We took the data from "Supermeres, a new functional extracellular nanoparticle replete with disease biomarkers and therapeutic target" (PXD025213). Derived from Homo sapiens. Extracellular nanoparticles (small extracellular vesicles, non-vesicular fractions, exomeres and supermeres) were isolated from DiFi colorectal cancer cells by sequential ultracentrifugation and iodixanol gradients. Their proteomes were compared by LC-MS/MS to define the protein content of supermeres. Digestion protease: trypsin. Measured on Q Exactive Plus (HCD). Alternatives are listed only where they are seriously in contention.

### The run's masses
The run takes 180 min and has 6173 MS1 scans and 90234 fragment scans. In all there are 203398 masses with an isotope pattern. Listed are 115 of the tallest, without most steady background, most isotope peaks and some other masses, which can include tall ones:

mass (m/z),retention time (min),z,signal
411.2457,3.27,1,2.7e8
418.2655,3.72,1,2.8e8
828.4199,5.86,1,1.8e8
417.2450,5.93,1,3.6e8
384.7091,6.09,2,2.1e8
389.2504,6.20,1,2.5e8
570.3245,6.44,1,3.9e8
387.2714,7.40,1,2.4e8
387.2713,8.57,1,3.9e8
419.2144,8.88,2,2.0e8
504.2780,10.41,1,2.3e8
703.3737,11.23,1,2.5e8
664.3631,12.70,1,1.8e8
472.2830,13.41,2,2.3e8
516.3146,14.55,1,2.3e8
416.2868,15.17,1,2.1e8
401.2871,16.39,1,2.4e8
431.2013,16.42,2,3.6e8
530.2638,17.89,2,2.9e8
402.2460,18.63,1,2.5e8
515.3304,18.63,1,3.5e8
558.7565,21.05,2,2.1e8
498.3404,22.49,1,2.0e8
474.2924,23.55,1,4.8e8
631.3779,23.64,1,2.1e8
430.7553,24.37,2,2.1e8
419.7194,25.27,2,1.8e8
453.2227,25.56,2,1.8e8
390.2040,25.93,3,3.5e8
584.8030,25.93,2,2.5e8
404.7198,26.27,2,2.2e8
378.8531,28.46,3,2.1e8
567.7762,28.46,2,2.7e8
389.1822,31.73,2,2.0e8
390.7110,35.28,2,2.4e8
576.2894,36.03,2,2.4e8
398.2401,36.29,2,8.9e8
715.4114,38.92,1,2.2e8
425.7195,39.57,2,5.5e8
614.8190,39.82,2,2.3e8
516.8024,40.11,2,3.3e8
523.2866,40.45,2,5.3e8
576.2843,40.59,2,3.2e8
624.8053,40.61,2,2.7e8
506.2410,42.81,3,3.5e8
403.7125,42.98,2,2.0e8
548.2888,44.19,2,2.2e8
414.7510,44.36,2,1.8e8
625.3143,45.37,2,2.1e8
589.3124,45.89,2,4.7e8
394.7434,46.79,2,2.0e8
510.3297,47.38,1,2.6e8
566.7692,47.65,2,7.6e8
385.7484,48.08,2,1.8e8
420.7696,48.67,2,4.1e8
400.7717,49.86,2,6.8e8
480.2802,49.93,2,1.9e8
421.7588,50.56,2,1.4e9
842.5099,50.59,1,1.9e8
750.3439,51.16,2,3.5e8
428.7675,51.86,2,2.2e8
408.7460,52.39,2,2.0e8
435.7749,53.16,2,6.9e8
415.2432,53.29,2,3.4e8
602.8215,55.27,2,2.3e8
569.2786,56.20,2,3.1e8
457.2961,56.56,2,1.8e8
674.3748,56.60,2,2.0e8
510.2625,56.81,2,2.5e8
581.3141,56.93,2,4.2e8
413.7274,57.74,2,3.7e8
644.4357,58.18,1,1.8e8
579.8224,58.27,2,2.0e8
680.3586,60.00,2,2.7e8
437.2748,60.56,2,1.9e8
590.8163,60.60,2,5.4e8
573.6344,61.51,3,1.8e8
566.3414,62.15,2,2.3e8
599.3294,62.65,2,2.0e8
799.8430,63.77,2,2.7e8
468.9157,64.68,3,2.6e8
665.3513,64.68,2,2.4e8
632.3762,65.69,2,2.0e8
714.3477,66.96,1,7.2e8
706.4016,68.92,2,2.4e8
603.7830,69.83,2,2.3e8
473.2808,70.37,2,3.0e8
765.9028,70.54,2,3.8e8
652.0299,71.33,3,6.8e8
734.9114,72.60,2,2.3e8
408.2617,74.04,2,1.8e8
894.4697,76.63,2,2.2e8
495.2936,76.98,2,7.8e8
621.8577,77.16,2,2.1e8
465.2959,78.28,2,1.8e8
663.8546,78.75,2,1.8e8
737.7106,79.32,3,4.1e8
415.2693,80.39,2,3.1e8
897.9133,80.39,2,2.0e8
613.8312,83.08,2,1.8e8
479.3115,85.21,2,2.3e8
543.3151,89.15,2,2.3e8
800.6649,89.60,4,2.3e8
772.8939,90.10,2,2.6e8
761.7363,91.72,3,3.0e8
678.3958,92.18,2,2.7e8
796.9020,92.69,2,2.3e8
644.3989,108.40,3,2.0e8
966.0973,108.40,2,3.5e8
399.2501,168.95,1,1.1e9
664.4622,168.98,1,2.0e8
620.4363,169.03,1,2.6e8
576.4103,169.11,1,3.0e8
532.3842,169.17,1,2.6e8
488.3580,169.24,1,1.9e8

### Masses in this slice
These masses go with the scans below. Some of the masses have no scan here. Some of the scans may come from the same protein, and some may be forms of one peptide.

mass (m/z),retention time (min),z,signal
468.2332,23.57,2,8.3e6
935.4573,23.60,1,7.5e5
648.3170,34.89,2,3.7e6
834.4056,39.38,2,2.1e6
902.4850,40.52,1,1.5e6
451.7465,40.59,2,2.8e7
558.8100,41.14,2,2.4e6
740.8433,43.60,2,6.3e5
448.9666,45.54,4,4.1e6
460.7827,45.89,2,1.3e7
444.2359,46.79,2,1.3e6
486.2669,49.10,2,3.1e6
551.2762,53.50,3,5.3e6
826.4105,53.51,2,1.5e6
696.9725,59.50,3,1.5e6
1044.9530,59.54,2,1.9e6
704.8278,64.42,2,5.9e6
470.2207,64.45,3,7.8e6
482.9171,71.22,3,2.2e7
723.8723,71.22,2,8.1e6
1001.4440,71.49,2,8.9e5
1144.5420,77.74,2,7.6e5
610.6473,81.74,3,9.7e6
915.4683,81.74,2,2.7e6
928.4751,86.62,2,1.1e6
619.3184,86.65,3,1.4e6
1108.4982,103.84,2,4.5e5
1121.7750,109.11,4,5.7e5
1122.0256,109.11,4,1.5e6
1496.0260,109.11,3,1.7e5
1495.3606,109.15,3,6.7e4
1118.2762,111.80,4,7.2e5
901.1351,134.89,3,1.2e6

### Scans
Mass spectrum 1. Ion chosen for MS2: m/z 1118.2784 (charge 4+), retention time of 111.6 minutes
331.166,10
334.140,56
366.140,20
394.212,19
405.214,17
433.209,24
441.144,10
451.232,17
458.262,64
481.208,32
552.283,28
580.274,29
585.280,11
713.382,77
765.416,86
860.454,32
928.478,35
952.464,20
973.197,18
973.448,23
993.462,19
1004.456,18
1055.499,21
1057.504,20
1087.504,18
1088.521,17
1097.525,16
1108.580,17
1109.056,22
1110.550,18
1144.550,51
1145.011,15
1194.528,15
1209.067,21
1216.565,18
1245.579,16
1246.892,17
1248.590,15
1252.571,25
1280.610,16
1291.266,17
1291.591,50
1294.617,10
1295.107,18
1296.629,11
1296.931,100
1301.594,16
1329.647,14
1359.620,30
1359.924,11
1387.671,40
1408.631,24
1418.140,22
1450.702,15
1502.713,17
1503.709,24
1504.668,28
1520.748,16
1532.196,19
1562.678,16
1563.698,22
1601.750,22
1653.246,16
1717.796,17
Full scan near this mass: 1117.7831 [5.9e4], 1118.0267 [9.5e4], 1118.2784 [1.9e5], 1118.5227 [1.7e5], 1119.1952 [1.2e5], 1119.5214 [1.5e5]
Fragment annotation: int. FGE 334.140, b3 394.212, b4 451.232, int. FFGE 481.208, a5 552.283, b5 580.274, int. PGPWF 585.280, y7 765.416, y8 928.478, y9 1057.504, y10 1144.550, y33+++ 1245.579, y24++ 1294.617, y24++ 13C 1295.107, y35+++ 1296.931, y13 1387.671, y26-H2O++ 1408.631, y14 1502.713, y14 13C 1503.709, b27-H2O++ 1532.196, y15 1601.750, y31-NH3++ 1717.796
Peptide call: VFFGEPGPWFNQLDMDGDKTSVFHDVDGSVSEYPGSYLTK isolated at M+2 - 0.60 / VFFGEPGPWFN[+0.9840]QLDMDGDKTSVFHDVDGSVSEYPGSYLTK isolated at M+1 - 0.25 / VFFGEPGPWFNQ[+0.9840]LDMDGDKTSVFHDVDGSVSEYPGSYLTK isolated at M+1 - 0.05
A deamidated peptide is hard to tell from a heavier isotope of the unmodified one.
Source protein: Cell migration-inducing and hyaluronan-binding protein (CEMIP, Q8WUJ3)

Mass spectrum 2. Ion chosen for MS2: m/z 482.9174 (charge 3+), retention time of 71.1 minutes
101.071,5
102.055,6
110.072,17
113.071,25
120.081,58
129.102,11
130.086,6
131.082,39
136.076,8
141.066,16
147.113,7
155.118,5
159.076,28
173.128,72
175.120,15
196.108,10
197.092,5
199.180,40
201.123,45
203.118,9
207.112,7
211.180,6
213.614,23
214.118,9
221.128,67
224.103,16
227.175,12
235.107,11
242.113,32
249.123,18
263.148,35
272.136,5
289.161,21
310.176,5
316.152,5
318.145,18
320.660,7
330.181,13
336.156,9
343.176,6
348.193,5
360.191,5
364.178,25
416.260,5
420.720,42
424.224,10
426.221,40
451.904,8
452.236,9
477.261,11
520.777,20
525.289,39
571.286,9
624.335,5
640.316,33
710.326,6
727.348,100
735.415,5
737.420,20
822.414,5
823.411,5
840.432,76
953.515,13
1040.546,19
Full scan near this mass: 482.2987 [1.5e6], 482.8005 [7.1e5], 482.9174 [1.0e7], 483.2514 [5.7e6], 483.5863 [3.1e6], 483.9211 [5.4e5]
Fragment annotation: imm H 110.072, imm F 120.081, a2 131.082, b2-H2O 141.066, b2 159.076, int. SI-CO 173.128, y1 175.120, int. IL-CO 199.180, int. SI 201.123, int. FS-CO 207.112, y3++ 213.614, int. TF-CO 221.128, int. IL 227.175, int. FS 235.107, b3-H2O 242.113, int. TF 249.123, y4++ 263.148, y2-NH3 272.136, y2 289.161, int. LSD 316.152, int. TFS-H2O 318.145, y5++ 320.660, int. FSI-H2O 330.181, int. TFS 336.156, int. FSI 348.193, y6++ 364.178, y7++ 420.720, y3 426.221, y8++ 477.261, y9++ 520.777, y4 525.289, y5 640.316, y6-NH3 710.326, y6 727.348, y7-H2O 822.414, y7-NH3 823.411, y7 840.432, y8 953.515, y9 1040.546
Peptide call: GTTFSILSDVHNR - 0.99
Source protein: Cell migration-inducing and hyaluronan-binding protein (CEMIP, Q8WUJ3)

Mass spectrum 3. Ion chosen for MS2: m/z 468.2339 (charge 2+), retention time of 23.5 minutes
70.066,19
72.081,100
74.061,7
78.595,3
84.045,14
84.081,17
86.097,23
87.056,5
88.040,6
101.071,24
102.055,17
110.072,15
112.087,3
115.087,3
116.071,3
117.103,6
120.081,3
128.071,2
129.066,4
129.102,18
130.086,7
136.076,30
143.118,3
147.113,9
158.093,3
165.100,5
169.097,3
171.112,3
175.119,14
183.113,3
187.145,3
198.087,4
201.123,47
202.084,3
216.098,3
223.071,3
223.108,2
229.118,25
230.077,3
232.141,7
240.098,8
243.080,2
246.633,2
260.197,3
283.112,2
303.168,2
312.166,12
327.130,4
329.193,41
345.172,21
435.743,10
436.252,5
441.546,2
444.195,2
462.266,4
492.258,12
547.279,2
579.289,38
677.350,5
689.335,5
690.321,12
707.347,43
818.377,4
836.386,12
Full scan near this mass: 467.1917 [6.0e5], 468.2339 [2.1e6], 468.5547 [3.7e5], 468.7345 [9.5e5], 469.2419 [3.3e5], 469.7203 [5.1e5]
Fragment annotation: imm P 70.066, imm V 72.081, imm E-H2O 84.045, imm Q 101.071, imm E 102.055, imm R-NH3 112.087, imm Y 136.076, y1-NH3 158.093, y1 175.119, int. QS-H2O 198.087, a2 201.123, int. QS 216.098, b2 229.118, y2 232.141, y4++ 246.633, y3-NH3 312.166, y3 329.193, y6-H2O++ 345.172, y4 492.258, y5 579.289, y6-H2O 689.335, y6-NH3 690.321, y6 707.347, y7-H2O 818.377, y7 836.386
Peptide call: VEQSYPGR - 0.99
Source protein: Cell migration-inducing and hyaluronan-binding protein (CEMIP, Q8WUJ3)

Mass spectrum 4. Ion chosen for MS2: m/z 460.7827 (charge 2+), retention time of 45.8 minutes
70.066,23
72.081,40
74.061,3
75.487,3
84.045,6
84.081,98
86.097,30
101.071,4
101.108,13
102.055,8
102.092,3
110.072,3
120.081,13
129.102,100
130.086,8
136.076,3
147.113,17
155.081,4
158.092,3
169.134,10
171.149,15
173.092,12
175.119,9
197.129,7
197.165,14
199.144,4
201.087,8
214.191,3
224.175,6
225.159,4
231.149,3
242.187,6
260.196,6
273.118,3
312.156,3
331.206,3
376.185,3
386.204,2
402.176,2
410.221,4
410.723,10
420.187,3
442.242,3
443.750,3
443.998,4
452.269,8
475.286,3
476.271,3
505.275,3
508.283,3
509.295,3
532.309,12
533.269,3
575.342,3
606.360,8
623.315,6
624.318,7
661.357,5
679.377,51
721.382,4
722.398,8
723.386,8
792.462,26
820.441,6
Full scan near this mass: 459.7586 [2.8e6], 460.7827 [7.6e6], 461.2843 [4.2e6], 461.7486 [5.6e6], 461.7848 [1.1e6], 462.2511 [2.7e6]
Fragment annotation: imm Q-NH3 84.045, imm K-NH3 84.081, imm L/I 86.097, imm Q 101.071, a1 101.108, imm F 120.081, y1-H2O 129.102, y1-NH3 130.086, y1 147.113, a2 214.191, b2-H2O 224.175, b2-NH3 225.159, b2 242.187, y2 260.196, int. GSQ 273.118, int. GSQL 386.204, int. FGSQ 420.187, parent-NH3++ 452.269, y4 475.286, y5 532.309, y6 679.377, y7 792.462
Peptide call: KLFGSQLK - 0.99
Source protein: Cell migration-inducing and hyaluronan-binding protein (CEMIP, Q8WUJ3)

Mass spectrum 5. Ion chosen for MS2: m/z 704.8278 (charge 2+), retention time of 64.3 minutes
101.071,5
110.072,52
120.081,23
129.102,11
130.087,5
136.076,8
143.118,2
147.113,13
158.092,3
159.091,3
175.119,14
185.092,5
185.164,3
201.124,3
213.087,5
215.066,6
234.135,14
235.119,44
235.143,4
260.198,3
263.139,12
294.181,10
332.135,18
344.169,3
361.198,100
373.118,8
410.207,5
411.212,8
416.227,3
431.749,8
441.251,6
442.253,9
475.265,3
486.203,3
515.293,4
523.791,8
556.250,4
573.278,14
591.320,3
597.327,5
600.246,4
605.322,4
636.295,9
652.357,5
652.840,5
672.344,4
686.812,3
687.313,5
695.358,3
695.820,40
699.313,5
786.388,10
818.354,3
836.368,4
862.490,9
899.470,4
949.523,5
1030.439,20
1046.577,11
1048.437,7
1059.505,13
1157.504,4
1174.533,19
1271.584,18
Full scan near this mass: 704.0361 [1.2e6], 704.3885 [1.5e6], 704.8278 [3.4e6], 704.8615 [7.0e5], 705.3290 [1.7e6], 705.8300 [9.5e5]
Fragment annotation: imm H 110.072, y1-NH3 158.092, imm W 159.091, y1 175.119, int. PD-CO 185.092, int. PD 213.087, b2 235.119, b3-H2O 332.135, y2-NH3 344.169, y2 361.198, int. PDC[+57.0215] 373.118, int. PDC[+57.0215]I 486.203, y4-NH3 556.250, y4 573.278, int. PDC[+57.0215]IN 600.246, y10++ 636.295, y5 672.344, parent-H2O++ 695.820, int. PDC[+57.0215]INV 699.313, y6 786.388, b7-H2O 818.354, b7 836.368, y7 899.470, b9-H2O 1030.439, y8 1059.505, y9-NH3 1157.504, y9 1174.533, y10 1271.584
Peptide call: HPDC[+57.0215]INVPDWR - 0.99
Source protein: Cell migration-inducing and hyaluronan-binding protein (CEMIP, Q8WUJ3)

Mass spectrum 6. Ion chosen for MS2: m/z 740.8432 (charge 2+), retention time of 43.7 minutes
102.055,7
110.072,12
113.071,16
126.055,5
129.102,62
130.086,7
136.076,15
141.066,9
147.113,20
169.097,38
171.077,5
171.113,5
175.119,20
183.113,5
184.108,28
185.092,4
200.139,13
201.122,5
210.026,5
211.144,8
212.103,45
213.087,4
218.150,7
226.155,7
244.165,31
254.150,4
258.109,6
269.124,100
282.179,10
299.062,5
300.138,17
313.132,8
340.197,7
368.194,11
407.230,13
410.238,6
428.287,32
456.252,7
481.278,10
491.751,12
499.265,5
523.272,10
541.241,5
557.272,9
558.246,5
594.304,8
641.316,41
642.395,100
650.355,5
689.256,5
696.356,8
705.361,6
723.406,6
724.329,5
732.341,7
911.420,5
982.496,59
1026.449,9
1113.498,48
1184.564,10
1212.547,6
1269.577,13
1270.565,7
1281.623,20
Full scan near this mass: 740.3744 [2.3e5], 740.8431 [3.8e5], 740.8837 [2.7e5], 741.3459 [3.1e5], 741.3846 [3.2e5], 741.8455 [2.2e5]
Fragment annotation: a1 113.071, y1-H2O 129.102, y1-NH3 130.086, imm Y 136.076, b1 141.066, y1 147.113, a2 184.108, b2 212.103, y2-H2O 226.155, y2 244.165, b3 269.124, a4 340.197, b4 368.194, y3 407.230, y6 650.355, parent-NH3++ 732.341, y8 911.420, y9 1026.449, y10 1113.498, y11 1212.547, y12 1269.577
Peptide call: [+26.0157]-NAGVSDC[+57.0215]TATAYPK - 0.85
Source protein: Cell migration-inducing and hyaluronan-binding protein (CEMIP, Q8WUJ3)

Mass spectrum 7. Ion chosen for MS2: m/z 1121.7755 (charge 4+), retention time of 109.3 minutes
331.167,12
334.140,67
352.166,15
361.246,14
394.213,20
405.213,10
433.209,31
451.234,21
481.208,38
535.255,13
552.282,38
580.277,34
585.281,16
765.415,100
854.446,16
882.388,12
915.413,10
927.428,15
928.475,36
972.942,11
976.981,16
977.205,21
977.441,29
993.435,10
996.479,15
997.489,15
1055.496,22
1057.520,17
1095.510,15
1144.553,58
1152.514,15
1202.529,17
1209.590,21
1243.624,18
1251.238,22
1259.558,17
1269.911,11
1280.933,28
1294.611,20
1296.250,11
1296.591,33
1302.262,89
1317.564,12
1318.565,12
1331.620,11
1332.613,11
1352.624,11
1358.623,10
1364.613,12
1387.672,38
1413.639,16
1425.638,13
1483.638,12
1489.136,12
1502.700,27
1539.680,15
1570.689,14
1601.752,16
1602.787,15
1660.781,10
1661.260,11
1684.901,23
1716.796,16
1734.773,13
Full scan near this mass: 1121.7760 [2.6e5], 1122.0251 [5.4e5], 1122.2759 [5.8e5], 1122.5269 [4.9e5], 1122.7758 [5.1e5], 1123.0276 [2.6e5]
Fragment annotation: int. FGE 334.140, int. FFG 352.166, y3 361.246, b3 394.213, b4 451.234, int. FFGE 481.208, a5 552.282, b5 580.277, int. PGPWF 585.281, y7 765.415, y17++ 927.428, y8 928.475, y9 1057.520, y10 1144.553, y11 1243.624, y34+++ 1269.911, y24++ 1294.611, y35+++ 1302.262, y13 1387.672, y26++ 1425.638, y14 1502.700, y16 1716.796
Peptide call: VFFGEPGPWFNQLDM[+15.9949]DGDKTSVFHDVDGSVSEYPGSYLTK - 0.90
Source protein: Cell migration-inducing and hyaluronan-binding protein (CEMIP, Q8WUJ3)

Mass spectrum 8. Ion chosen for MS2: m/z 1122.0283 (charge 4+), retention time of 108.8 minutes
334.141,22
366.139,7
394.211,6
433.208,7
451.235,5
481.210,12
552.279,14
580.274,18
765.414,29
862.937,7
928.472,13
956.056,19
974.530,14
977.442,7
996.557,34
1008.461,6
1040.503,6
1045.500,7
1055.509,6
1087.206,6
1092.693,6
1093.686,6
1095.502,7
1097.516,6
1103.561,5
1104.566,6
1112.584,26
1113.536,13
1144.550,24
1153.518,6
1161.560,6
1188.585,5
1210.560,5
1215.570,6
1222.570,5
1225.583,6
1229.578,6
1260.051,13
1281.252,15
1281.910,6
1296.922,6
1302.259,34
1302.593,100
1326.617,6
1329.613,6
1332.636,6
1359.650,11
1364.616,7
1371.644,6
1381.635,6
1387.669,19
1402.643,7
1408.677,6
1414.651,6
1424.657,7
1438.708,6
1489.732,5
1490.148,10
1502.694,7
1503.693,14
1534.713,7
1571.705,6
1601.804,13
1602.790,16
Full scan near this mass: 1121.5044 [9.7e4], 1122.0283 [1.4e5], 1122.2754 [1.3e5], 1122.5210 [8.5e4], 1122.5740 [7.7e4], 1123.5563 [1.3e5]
Fragment annotation: int. FGE 334.141, b3 394.211, b4 451.235, int. FFGE 481.210, a5 552.279, b5 580.274, y7 765.414, y8 928.472, y9-NH3 1040.503, y10 1144.550, y35+++ 1302.259, y35+++ 13C 1302.593, y13 1387.669, y14 1502.694, y14 13C 1503.693
Peptide call: VFFGEPGPWFNQLDM[+15.9949]DGDKTSVFHDVDGSVSEYPGSYLTK isolated at M+1 - 0.50 / VFFGEPGPWFN[+0.9840]QLDM[+15.9949]DGDKTSVFHDVDGSVSEYPGSYLTK - 0.05
A deamidated peptide is hard to tell from a heavier isotope of the unmodified one.
Source protein: Cell migration-inducing and hyaluronan-binding protein (CEMIP, Q8WUJ3), if the peptide is right

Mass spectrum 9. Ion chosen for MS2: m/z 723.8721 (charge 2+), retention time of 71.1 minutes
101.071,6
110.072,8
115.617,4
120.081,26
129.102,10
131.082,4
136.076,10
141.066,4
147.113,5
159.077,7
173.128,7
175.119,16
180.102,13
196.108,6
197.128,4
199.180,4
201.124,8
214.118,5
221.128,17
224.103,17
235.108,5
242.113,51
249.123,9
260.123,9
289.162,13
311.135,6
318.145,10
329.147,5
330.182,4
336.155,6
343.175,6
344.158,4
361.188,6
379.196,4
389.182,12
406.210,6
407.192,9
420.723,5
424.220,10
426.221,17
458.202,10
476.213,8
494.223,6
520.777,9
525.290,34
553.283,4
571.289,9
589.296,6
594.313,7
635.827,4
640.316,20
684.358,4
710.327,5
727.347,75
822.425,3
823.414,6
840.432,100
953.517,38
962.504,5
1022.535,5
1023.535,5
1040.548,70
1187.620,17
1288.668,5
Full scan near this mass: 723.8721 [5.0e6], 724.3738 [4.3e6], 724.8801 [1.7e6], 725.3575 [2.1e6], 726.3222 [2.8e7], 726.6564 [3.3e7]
The same neutral mass as scan 2, in a different charge state and at about the same time. Shared peaks include scan 2's y4, y5, y6, y7, y7++, y8, y9 and y9++.
Fragment annotation: imm H 110.072, imm F 120.081, a2 131.082, b2-H2O 141.066, b2 159.077, int. SI-CO 173.128, y1 175.119, int. SI 201.124, int. TF-CO 221.128, int. FS 235.108, b3-H2O 242.113, int. TF 249.123, b3 260.123, y2 289.162, int. TFS-H2O 318.145, int. TFS 336.155, a4 379.196, b4-H2O 389.182, b4 407.192, y7++ 420.723, y3 426.221, b5-H2O 476.213, b5 494.223, y9++ 520.777, y4 525.290, b6-H2O 589.296, y10++ 594.313, y11-H2O++ 635.827, y5 640.316, y6-NH3 710.327, y6 727.347, y7-H2O 822.425, y7 840.432, y8 953.517, y9-H2O 1022.535, y9-H2O 13C 1023.535, y9 1040.548, y10 1187.620, y11 1288.668
Peptide call: GTTFSILSDVHNR - 0.99
Source protein: Cell migration-inducing and hyaluronan-binding protein (CEMIP, Q8WUJ3)

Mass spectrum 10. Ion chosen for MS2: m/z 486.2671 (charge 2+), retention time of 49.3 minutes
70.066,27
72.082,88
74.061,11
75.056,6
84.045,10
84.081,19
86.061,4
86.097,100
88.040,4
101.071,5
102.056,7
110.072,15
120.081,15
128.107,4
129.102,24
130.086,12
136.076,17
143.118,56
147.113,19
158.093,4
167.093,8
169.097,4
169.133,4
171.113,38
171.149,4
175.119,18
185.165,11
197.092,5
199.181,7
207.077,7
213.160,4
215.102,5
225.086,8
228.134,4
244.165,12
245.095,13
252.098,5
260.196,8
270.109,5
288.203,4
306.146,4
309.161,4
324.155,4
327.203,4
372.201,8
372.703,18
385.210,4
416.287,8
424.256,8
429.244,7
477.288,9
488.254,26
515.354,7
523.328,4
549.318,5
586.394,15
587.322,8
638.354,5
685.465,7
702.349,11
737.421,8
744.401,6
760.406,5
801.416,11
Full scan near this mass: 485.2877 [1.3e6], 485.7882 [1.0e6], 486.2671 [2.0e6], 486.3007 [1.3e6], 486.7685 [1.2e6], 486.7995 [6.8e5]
Fragment annotation: imm P 70.066, imm V 72.082, imm K-NH3 84.081, imm D 88.040, y1-H2O 129.102, y1-NH3 130.086, a2 143.118, y1 147.113, b2 171.113, y2 244.165, y3-CH4SO 327.203, b4 385.210, y4-CH4SO 424.256, y4 488.254, y5 587.322, y6-CH4SO 638.354, y6 702.349, y7-CH4SO 737.421, y7 801.416
Peptide call: AVVDVPM[+15.9949]PK - 0.99
Source protein: Cell migration-inducing and hyaluronan-binding protein (CEMIP, Q8WUJ3)

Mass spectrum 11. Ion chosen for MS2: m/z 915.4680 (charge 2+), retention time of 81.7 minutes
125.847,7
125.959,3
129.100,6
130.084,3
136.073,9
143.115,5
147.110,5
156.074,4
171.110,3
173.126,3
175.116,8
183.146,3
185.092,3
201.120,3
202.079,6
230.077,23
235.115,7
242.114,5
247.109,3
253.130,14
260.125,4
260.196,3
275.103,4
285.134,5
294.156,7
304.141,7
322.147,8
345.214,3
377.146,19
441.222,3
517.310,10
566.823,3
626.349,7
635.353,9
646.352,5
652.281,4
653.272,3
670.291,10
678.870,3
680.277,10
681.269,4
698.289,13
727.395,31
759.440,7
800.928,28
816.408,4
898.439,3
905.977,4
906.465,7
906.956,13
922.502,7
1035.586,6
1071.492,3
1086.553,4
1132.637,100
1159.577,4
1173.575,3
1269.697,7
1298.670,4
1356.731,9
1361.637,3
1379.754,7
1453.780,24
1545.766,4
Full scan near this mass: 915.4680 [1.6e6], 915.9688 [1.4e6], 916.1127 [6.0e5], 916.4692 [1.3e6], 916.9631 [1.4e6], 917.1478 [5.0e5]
Fragment annotation: int. PS 185.092, b2 230.077, b3 377.146, y5 517.310, y10++ 566.823, y11-H2O++ 626.349, y11++ 635.353, y6 646.352, a6 670.291, y12++ 678.870, b6-H2O 680.277, b6-NH3 681.269, b6 698.289, y13++ 727.395, y7 759.440, y14++ 800.928, parent-H2O++ 906.465, parent-NH3++ 906.956, y8 922.502, y9 1035.586, b9 1071.492, y10 1132.637, y11 1269.697, y12 1356.731, y13 1453.780
Peptide call: NDFPSHPLYLEGALTR - 0.99
Source protein: Cell migration-inducing and hyaluronan-binding protein (CEMIP, Q8WUJ3)

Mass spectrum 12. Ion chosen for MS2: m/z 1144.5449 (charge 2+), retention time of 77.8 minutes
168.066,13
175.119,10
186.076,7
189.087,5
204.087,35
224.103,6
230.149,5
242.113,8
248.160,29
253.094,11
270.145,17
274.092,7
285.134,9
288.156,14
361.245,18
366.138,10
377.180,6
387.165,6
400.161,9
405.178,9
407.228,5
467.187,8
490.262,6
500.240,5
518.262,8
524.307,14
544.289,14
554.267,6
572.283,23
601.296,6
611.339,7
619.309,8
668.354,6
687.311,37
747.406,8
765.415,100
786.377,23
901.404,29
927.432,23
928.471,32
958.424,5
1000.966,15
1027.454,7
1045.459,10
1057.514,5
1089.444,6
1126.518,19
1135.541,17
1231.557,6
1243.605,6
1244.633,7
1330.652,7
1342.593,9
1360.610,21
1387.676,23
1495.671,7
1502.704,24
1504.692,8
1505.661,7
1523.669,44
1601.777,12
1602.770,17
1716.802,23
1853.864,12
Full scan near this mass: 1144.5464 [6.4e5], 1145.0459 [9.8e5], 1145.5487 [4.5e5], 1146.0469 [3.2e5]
Relative to scan 7, the neutral mass is about 2196.00 Da lighter. The peaks in common include scan 7's y3, y7, y8, y9, y13, y14, y16 and y17++.
Fragment annotation: b2 189.087, int. PGS-H2O 224.103, y2-H2O 230.149, int. PGS 242.113, y2 248.160, int. HD 253.094, b3-H2O 270.145, int. FH 285.134, b3 288.156, y3 361.245, int. FHD 400.161, int. YPGS 405.178, int. HDVD 467.187, int. PGSYL 518.262, y4 524.307, a5 544.289, b5-H2O 554.267, b5 572.283, y5 611.339, int. PGSYLT 619.309, y6 668.354, b6 687.311, y7-H2O 747.406, y7 765.415, b7 786.377, b8 901.404, y17++ 927.432, y8 928.471, b9 958.424, y18++ 1000.966, b10-H2O 1027.454, b10 1045.459, y9 1057.514, b11-H2O 1126.518, parent-H2O++ 1135.541, b12 1231.557, y12 1330.652, b13-H2O 1342.593, b13 1360.610, y13 1387.676, a14 1495.671, y14 1502.704, b14-H2O 1505.661, b14 1523.669, y15 1601.777, y15 13C 1602.770, y16 1716.802, y17 1853.864
Peptide call: TSVFHDVDGSVSEYPGSYLTK - 0.99
Source protein: Cell migration-inducing and hyaluronan-binding protein (CEMIP, Q8WUJ3)

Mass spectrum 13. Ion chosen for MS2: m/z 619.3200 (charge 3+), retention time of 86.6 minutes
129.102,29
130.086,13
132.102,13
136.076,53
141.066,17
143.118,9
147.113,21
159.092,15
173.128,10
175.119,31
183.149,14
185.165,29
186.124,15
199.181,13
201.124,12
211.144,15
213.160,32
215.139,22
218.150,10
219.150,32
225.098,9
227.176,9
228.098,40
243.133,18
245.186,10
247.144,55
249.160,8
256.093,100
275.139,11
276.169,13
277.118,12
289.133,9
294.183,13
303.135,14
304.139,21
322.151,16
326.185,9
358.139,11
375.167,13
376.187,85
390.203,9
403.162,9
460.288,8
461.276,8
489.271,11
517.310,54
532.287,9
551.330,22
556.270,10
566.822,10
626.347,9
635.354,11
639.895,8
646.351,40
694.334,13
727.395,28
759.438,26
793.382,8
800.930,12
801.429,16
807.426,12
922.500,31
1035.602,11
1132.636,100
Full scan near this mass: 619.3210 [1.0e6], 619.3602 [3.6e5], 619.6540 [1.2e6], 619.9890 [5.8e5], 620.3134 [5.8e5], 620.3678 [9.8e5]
Compared with scan 11, the neutral mass is about 26.02 Da heavier. Recurring here: scan 11's y6, y7, y8, y10, y10++, y11++, y13++ and y14++. Moved by the same mass: that scan's b2 to 256.093, b3 to 403.162.
Fragment annotation: imm Y 136.076, b1 141.066, y1 175.119, int. PL-CO 183.149, y3-H2O++ 186.124, int. PL 211.144, int. LT 215.139, int. SH 225.098, a2 228.098, int. LE 243.133, b2 256.093, y2 276.169, int. PSH-H2O 304.139, int. PSH 322.151, a3 375.167, b3 403.162, y4 460.288, y5 517.310, int. PSHPL 532.287, y10++ 566.822, y11-H2O++ 626.347, y11++ 635.354, y6 646.351, y13++ 727.395, y7 759.438, y14++ 800.930, y14++ 13C 801.429, y8 922.500, y10 1132.636
Peptide call: [+26.0157]-NDFPSHPLYLEGALTR - 0.90
Source protein: Cell migration-inducing and hyaluronan-binding protein (CEMIP, Q8WUJ3)

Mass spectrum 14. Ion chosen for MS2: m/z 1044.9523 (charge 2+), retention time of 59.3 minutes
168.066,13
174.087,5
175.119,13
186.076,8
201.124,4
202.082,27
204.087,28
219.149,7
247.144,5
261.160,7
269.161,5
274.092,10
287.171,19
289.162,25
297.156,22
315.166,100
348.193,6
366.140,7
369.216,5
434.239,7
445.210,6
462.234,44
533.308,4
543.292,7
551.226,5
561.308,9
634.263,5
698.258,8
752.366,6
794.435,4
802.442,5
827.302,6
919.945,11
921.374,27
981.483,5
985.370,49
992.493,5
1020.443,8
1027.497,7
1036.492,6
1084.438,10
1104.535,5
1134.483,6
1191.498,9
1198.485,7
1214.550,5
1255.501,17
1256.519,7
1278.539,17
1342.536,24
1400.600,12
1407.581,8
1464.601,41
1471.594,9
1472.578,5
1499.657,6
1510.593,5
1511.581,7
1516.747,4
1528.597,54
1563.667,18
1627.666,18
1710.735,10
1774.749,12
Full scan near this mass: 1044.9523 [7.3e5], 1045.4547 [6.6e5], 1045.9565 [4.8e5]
Fragment annotation: a2 174.087, y1 175.119, int. SL 201.124, b2 202.082, int. FV-CO 219.149, int. FV 247.144, int. LF 261.160, a3 287.171, y2 289.162, b3-H2O 297.156, b3 315.166, int. SLF 348.193, a4 434.239, b4-NH3 445.210, b4 462.234, a5 533.308, b5-H2O 543.292, y4 551.226, b5 561.308, y5-CH4SO 634.263, y5 698.258, y6 827.302, y8-CH4SO 921.374, y8 985.370, y9-CH4SO 1020.443, y9 1084.438, b11 1104.535, y10-CH4SO 1134.483, y11-CH4SO 1191.498, y10 1198.485, y11 1255.501, y12-CH4SO 1278.539, y12 1342.536, y13-CH4SO 1407.581, y14-CH4SO 1464.601, y13 1471.594, y14-H2O 1510.593, y14-NH3 1511.581, y14 1528.597, y15-CH4SO 1563.667, y15 1627.666, y16-CH4SO 1710.735, y16 1774.749
Peptide call: NSLFVGESGNVGTEM[+15.9949]M[+15.9949]DNR - 0.99
Source protein: Cell migration-inducing and hyaluronan-binding protein (CEMIP, Q8WUJ3)

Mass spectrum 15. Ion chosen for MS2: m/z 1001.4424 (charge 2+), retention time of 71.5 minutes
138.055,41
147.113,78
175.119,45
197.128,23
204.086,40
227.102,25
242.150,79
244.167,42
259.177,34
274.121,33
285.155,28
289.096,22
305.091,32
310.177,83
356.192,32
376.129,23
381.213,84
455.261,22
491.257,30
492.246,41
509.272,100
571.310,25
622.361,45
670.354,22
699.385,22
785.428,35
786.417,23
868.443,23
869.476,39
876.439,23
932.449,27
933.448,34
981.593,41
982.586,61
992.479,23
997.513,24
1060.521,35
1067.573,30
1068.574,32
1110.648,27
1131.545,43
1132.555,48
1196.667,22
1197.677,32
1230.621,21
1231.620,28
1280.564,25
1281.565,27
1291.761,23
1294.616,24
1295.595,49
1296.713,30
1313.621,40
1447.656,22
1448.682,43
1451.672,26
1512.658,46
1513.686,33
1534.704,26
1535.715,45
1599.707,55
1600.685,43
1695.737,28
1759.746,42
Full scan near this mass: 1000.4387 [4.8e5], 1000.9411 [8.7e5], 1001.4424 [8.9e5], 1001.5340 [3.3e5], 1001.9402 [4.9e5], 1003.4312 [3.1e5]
Fragment annotation: y1 147.113, b3 242.150, int. C[+57.0215]SG 305.091, y2 310.177, y3 381.213, y4-NH3 492.246, y4 509.272, y5 622.361, y6 785.428, y7 932.449, y7 13C 933.448, y9 1132.555, y10 1295.595, y12 1512.658, y13 1599.707, y14 1759.746
Peptide call: GAIC[+57.0215]SGC[+57.0215]YAQ[+0.9840]M[+15.9949]YIQAYK isolated at M+1 - 0.65 / GAIC[+57.0215]SGC[+57.0215]YAQM[+15.9949]YIQAYK isolated at M+2 - 0.20
A deamidated peptide is hard to tell from a heavier isotope of the unmodified one.
Source protein: Cell migration-inducing and hyaluronan-binding protein (CEMIP, Q8WUJ3)

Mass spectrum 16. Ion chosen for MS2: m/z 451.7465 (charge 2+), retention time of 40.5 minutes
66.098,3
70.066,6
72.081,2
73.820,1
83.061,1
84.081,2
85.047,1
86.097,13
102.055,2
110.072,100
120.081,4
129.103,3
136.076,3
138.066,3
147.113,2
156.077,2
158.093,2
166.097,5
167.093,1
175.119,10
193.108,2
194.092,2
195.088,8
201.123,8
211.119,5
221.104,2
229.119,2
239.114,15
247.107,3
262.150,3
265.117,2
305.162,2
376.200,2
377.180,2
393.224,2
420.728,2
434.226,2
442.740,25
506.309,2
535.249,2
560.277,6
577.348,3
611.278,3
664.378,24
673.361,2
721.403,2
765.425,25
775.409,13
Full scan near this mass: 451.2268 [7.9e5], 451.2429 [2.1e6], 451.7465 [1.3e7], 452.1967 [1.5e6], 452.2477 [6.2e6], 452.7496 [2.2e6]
Fragment annotation: imm L/I 86.097, imm H 110.072, imm F 120.081, y1-NH3 158.093, y1 175.119, a2 211.119, b2-H2O 221.104, b2 239.114, y2-NH3 305.162, y3-NH3 376.200, y3 393.224, parent-H2O++ 442.740, y4 506.309, y5 577.348, y6 664.378, y7 765.425
Peptide call: HTSALAFR - 0.99
Source protein: Cell migration-inducing and hyaluronan-binding protein (CEMIP, Q8WUJ3)

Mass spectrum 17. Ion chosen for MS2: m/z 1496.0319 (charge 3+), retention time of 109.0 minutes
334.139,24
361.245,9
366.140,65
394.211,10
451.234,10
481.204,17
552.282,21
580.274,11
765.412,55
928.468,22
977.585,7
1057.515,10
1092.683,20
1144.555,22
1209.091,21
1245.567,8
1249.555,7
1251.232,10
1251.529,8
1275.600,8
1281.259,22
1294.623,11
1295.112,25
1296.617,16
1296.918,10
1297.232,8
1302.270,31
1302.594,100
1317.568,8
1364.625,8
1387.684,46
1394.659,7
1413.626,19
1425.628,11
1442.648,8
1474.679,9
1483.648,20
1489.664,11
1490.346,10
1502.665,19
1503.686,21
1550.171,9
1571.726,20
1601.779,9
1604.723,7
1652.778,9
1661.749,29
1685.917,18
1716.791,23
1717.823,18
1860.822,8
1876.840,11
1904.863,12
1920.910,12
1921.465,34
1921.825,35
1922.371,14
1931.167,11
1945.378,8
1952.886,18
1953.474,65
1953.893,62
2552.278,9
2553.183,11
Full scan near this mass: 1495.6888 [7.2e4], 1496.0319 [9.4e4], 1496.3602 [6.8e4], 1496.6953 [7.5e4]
Fragment annotation: int. FGE 334.139, y3 361.245, b3 394.211, b4 451.234, a5 552.282, b5 580.274, y7 765.412, y8 928.468, y9 1057.515, y10 1144.555, y24++ 1294.623, y13 1387.684, y26++ 1425.628, parent-NH3+++ 1489.664, y15 1601.779, b30-H2O++ 1661.749, y16 1716.791, y35++ 1952.886
Peptide call: VFFGEPGPWFNQLDM[+15.9949]DGDKTSVFHDVDGSVSEYPGSYLTK isolated at M+2 - 0.80 / VFFGEPGPWFN[+0.9840]QLDM[+15.9949]DGDKTSVFHDVDGSVSEYPGSYLTK isolated at M+1 - 0.10
A deamidated peptide is hard to tell from a heavier isotope of the unmodified one.
Source protein: Cell migration-inducing and hyaluronan-binding protein (CEMIP, Q8WUJ3)

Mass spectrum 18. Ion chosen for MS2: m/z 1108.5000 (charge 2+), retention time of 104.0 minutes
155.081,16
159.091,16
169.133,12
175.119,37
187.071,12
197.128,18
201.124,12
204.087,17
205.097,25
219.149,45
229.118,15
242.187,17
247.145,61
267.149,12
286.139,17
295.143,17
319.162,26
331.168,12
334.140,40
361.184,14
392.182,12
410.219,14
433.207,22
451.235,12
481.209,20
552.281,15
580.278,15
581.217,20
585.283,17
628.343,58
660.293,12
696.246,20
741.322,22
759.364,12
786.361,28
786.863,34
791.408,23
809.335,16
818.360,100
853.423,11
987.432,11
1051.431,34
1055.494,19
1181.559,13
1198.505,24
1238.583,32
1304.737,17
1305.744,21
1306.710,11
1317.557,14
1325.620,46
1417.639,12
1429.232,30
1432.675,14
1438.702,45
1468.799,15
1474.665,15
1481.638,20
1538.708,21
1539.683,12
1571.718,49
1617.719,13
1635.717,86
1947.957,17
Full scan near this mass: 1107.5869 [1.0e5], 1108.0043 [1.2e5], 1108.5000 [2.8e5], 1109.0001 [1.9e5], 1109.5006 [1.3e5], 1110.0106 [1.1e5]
Fragment annotation: imm W 159.091, a2 219.149, b2 247.145, y3 319.162, int. FGE 334.140, b4 451.235, int. FFGE 481.209, a5 552.281, b5 580.278, int. PGPWF 585.283, y6 696.246, y12++ 741.322, y14-CH4SO++ 786.361, y14-CH4SO++ 13C 786.863, y7 809.335, y14++ 818.360, y9-CH4SO 987.432, y9 1051.431, y10 1198.505, y12-CH4SO 1417.639, y13-CH4SO 1474.665, y12 1481.638, y14-CH4SO 1571.718, y14 1635.717
Peptide call: VFFGEPGPWFNQLDM[+15.9949]DGDK isolated at M+1 - 0.99
Source protein: Cell migration-inducing and hyaluronan-binding protein (CEMIP, Q8WUJ3)

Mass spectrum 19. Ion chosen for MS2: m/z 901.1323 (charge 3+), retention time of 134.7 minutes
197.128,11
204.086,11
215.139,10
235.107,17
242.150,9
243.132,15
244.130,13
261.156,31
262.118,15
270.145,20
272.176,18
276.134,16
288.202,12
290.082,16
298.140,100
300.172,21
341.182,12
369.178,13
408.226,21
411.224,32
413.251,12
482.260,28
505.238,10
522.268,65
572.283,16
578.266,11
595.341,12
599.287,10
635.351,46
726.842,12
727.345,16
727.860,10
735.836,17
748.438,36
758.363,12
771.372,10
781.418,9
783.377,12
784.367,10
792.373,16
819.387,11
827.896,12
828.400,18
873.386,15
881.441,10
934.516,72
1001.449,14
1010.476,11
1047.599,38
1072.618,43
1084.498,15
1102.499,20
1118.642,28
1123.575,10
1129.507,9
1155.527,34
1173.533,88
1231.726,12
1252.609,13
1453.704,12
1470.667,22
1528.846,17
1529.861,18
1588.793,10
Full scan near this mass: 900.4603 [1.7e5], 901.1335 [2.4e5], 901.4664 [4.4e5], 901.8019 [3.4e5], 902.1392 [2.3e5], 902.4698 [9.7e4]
Fragment annotation: int. TI-H2O 197.128, int. TI 215.139, int. EL 243.132, y2-NH3 244.130, y2 261.156, int. NF 262.118, int. TAP 270.145, int. IW-CO 272.176, int. PAE 298.140, int. IW 300.172, int. TAPA 341.182, int. APAE 369.178, y3 408.226, int. PAEL 411.224, int. PAELA 482.260, y4-NH3 505.238, y4 522.268, b5 572.283, b10-H2O++ 578.266, y5 635.351, b13++ 735.836, y6 748.438, b6 758.363, b14-H2O++ 783.377, b14++ 792.373, b15-NH3++ 819.387, b15++ 827.896, b15++ 13C 828.400, b7 873.386, y7 934.516, b8 1001.449, y8 1047.599, b9 1102.499, y9 1118.642, b10-H2O 1155.527, b10 1173.533, y10 1231.726, b13 1470.667, y13 1528.846, y13 13C 1529.861
Peptide call: GYTIHWDQTAPAELAIWLINFNK - 0.99
Source protein: Cell migration-inducing and hyaluronan-binding protein (CEMIP, Q8WUJ3)

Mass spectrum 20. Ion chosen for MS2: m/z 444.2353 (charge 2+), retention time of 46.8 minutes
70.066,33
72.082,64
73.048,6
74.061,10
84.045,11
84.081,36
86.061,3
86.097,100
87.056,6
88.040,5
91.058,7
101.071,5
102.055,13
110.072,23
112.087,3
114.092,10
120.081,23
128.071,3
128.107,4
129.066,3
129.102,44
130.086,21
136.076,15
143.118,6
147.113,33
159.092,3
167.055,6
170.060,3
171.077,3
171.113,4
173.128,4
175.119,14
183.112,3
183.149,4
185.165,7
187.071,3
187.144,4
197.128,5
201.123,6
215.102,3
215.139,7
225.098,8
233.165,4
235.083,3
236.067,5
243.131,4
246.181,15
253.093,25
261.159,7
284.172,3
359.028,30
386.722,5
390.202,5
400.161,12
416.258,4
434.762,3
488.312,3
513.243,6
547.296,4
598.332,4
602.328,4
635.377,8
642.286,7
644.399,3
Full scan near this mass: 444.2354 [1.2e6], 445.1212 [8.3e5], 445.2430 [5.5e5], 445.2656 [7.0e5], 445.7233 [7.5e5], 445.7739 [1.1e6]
Fragment annotation: imm V 72.082, imm E-H2O 84.045, imm K-NH3 84.081, imm L/I 86.097, a1 88.040, imm E 102.055, imm H 110.072, imm F 120.081, y1-H2O 129.102, y1-NH3 130.086, y1 147.113, a2 225.098, int. FL-CO 233.165, b2-H2O 235.083, y2 246.181, b2 253.093, int. FL 261.159, y6++ 386.722, int. FLE 390.202, b3 400.161, y4 488.312, b4 513.243, y5 635.377, b5 642.286
Peptide call: DHFLEVK - 0.99
Source protein: Cell migration-inducing and hyaluronan-binding protein (CEMIP, Q8WUJ3)

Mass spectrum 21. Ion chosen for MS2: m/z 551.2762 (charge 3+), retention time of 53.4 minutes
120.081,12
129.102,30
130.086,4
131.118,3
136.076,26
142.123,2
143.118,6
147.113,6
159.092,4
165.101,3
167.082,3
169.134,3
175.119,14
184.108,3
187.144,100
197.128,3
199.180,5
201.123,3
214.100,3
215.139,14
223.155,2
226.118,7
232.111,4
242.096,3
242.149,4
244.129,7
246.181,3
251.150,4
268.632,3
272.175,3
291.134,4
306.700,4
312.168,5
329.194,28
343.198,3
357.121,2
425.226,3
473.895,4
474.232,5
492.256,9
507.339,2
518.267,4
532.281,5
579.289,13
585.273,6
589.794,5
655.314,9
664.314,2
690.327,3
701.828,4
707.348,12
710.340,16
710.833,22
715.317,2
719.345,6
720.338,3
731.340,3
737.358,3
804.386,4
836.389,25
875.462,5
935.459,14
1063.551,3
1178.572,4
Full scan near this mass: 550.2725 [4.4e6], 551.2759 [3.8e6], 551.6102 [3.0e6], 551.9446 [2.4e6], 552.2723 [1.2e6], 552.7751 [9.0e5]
Against scan 3, this peptide measures about 716.35 Da heavier. Shared peaks include scan 3's y1, y3, y4, y5, y6 and y7.
Fragment annotation: imm Y 136.076, y3++ 165.101, y1 175.119, a2 187.144, b2-H2O 197.128, b2 215.139, int. LQ 242.149, int. DK 244.129, y3-NH3 312.168, y3 329.194, b3 343.198, y4 492.256, y9++ 532.281, y5 579.289, y10++ 589.794, y11++ 655.314, y6-NH3 690.327, y6 707.348, y12-H2O++ 710.340, y12++ 719.345, y7 836.389, y8 935.459, y9 1063.551, y10 1178.572
Peptide call: TLQMDKVEQSYPGR - 0.99
Source protein: Cell migration-inducing and hyaluronan-binding protein (CEMIP, Q8WUJ3)

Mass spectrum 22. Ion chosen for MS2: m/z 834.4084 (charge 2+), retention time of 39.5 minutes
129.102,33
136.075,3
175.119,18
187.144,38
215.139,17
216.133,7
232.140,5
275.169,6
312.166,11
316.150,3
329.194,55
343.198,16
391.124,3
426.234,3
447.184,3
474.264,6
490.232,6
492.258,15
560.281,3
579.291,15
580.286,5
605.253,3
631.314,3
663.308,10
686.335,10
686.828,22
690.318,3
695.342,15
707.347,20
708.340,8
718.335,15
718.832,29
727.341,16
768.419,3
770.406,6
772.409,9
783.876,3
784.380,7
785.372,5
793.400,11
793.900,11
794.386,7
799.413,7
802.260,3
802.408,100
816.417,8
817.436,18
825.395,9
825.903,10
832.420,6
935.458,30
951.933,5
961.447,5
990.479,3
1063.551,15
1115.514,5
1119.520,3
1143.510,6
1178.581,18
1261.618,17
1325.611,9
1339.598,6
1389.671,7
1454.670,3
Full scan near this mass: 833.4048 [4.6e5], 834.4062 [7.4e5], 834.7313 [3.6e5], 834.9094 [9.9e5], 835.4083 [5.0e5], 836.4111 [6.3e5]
Against scan 21, the neutral mass is about 16.00 Da heavier. The peaks in common include scan 21's y1, y3, y4, y5, y6, y8, y9 and y10. Shifted by that mass, divided by the ion's charge: scan 21's y11++ to 663.308, y12++ to 727.341.
Fragment annotation: imm Y 136.075, y1 175.119, a2 187.144, b2 215.139, y2 232.140, y3-NH3 312.166, y3 329.194, b3 343.198, b4-CH4SO 426.234, b4 490.232, y4 492.258, y5 579.291, b5 605.253, y11-CH4SO++ 631.314, y11++ 663.308, y6-NH3 690.318, y12-CH4SO++ 695.342, y6 707.347, y12-H2O++ 718.335, b12++ 718.832, y12++ 727.341, b7-CH4SO 768.419, y13++ 783.876, parent-CH4SO++ 802.408, parent-H2O++ 825.395, parent-NH3++ 825.903, b7 832.420, y8 935.458, y9 1063.551, y10 1178.581, y11-CH4SO 1261.618, y11 1325.611, b11 1339.598, y12-CH4SO 1389.671
Peptide call: TLQM[+15.9949]DKVEQSYPGR - 0.99
Source protein: Cell migration-inducing and hyaluronan-binding protein (CEMIP, Q8WUJ3)

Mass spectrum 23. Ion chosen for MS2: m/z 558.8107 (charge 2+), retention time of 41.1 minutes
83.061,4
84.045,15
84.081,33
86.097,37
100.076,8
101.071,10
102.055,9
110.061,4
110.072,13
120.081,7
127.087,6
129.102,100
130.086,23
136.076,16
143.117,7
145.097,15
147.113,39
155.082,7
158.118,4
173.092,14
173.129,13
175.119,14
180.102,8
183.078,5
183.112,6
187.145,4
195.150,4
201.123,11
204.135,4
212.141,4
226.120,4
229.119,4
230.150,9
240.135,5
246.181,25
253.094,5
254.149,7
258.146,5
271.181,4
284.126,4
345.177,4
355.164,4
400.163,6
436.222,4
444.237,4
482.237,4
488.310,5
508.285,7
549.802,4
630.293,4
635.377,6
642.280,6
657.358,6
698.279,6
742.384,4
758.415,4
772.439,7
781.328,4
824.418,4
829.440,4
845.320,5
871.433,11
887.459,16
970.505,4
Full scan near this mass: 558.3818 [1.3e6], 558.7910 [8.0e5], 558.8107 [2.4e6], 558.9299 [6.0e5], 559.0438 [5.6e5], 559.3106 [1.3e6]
Compared with scan 20, this peptide measures about 229.15 Da heavier. Recurring here: that scan's y1, y2, y4 and y5. Shifted by that mass: scan 20's b2 to 482.237 (b4 here), b4 to 742.384 (b6 here), b5 to 871.433 (b7 here).
Fragment annotation: imm E-H2O 84.045, imm K-NH3 84.081, imm L/I 86.097, imm E 102.055, imm H 110.072, imm F 120.081, y1-H2O 129.102, y1-NH3 130.086, y1 147.113, b2-H2O 212.141, b2 230.150, y2 246.181, b3 345.177, int. DHF 400.163, b7++ 436.222, y7++ 444.237, b4 482.237, y4 488.310, y8++ 508.285, parent-H2O++ 549.802, y5 635.377, b6 742.384, y6 772.439, b7 871.433, y7 887.459, b8 970.505
Peptide call: TKDHFLEVK - 0.99
Source protein: Cell migration-inducing and hyaluronan-binding protein (CEMIP, Q8WUJ3)

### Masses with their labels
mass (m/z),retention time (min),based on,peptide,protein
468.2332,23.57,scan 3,VEQSYPGR,CEMIP
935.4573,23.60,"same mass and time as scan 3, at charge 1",VEQSYPGR,CEMIP
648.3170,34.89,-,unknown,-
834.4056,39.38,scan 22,TLQM[+15.9949]DKVEQSYPGR,CEMIP
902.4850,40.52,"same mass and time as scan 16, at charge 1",HTSALAFR,CEMIP
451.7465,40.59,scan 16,HTSALAFR,CEMIP
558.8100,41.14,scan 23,TKDHFLEVK,CEMIP
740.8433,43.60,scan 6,[+26.0157]-NAGVSDC[+57.0215]TATAYPK,CEMIP
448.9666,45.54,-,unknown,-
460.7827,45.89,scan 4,KLFGSQLK,CEMIP
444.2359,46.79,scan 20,DHFLEVK,CEMIP
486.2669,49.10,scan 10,AVVDVPM[+15.9949]PK,CEMIP
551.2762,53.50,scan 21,TLQMDKVEQSYPGR,CEMIP
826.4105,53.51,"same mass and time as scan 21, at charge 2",TLQMDKVEQSYPGR,CEMIP
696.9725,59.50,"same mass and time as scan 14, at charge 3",NSLFVGESGNVGTEM[+15.9949]M[+15.9949]DNR,CEMIP
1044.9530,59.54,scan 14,NSLFVGESGNVGTEM[+15.9949]M[+15.9949]DNR,CEMIP
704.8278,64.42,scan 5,HPDC[+57.0215]INVPDWR,CEMIP
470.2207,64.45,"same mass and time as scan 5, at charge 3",HPDC[+57.0215]INVPDWR,CEMIP
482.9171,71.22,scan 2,GTTFSILSDVHNR,CEMIP
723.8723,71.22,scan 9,GTTFSILSDVHNR,CEMIP
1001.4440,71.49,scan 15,GAIC[+57.0215]SGC[+57.0215]YAQ[+0.9840]M[+15.9949]YIQAYK isolated at M+1 (uncertain),CEMIP
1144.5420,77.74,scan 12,TSVFHDVDGSVSEYPGSYLTK,CEMIP
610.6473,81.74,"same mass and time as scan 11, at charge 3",NDFPSHPLYLEGALTR,CEMIP
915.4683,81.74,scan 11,NDFPSHPLYLEGALTR,CEMIP
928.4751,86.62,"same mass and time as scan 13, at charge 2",[+26.0157]-NDFPSHPLYLEGALTR,CEMIP
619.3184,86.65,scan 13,[+26.0157]-NDFPSHPLYLEGALTR,CEMIP
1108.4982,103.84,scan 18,VFFGEPGPWFNQLDM[+15.9949]DGDK isolated at M+1,CEMIP
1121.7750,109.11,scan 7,VFFGEPGPWFNQLDM[+15.9949]DGDKTSVFHDVDGSVSEYPGSYLTK,CEMIP
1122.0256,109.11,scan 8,VFFGEPGPWFNQLDM[+15.9949]DGDKTSVFHDVDGSVSEYPGSYLTK isolated at M+1 (only a guess),"CEMIP, if the peptide is right"
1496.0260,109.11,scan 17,VFFGEPGPWFNQLDM[+15.9949]DGDKTSVFHDVDGSVSEYPGSYLTK isolated at M+2 (uncertain),CEMIP
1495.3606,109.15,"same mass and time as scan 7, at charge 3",VFFGEPGPWFNQLDM[+15.9949]DGDKTSVFHDVDGSVSEYPGSYLTK,CEMIP
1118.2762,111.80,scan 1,VFFGEPGPWFNQLDMDGDKTSVFHDVDGSVSEYPGSYLTK isolated at M+2 (uncertain),CEMIP
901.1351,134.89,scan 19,GYTIHWDQTAPAELAIWLINFNK,CEMIP

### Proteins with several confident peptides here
- Scans 1, 2, 3, 4, 5, 6, 7, 9, 10, 11, 12, 13, 14, 15, 16, 17, 18, 19, 20, 21, 22 and 23: 17 peptides of Cell migration-inducing and hyaluronan-binding protein (CEMIP, Q8WUJ3). These scans cover residues 835-853, 902-909, 936-975, 983-1010, 1021-1036, 1052-1074, 1087-1099, 1113-1126, 1171-1184 and 1189-1214 of its 1361 residues. Scan 8 may belong here too.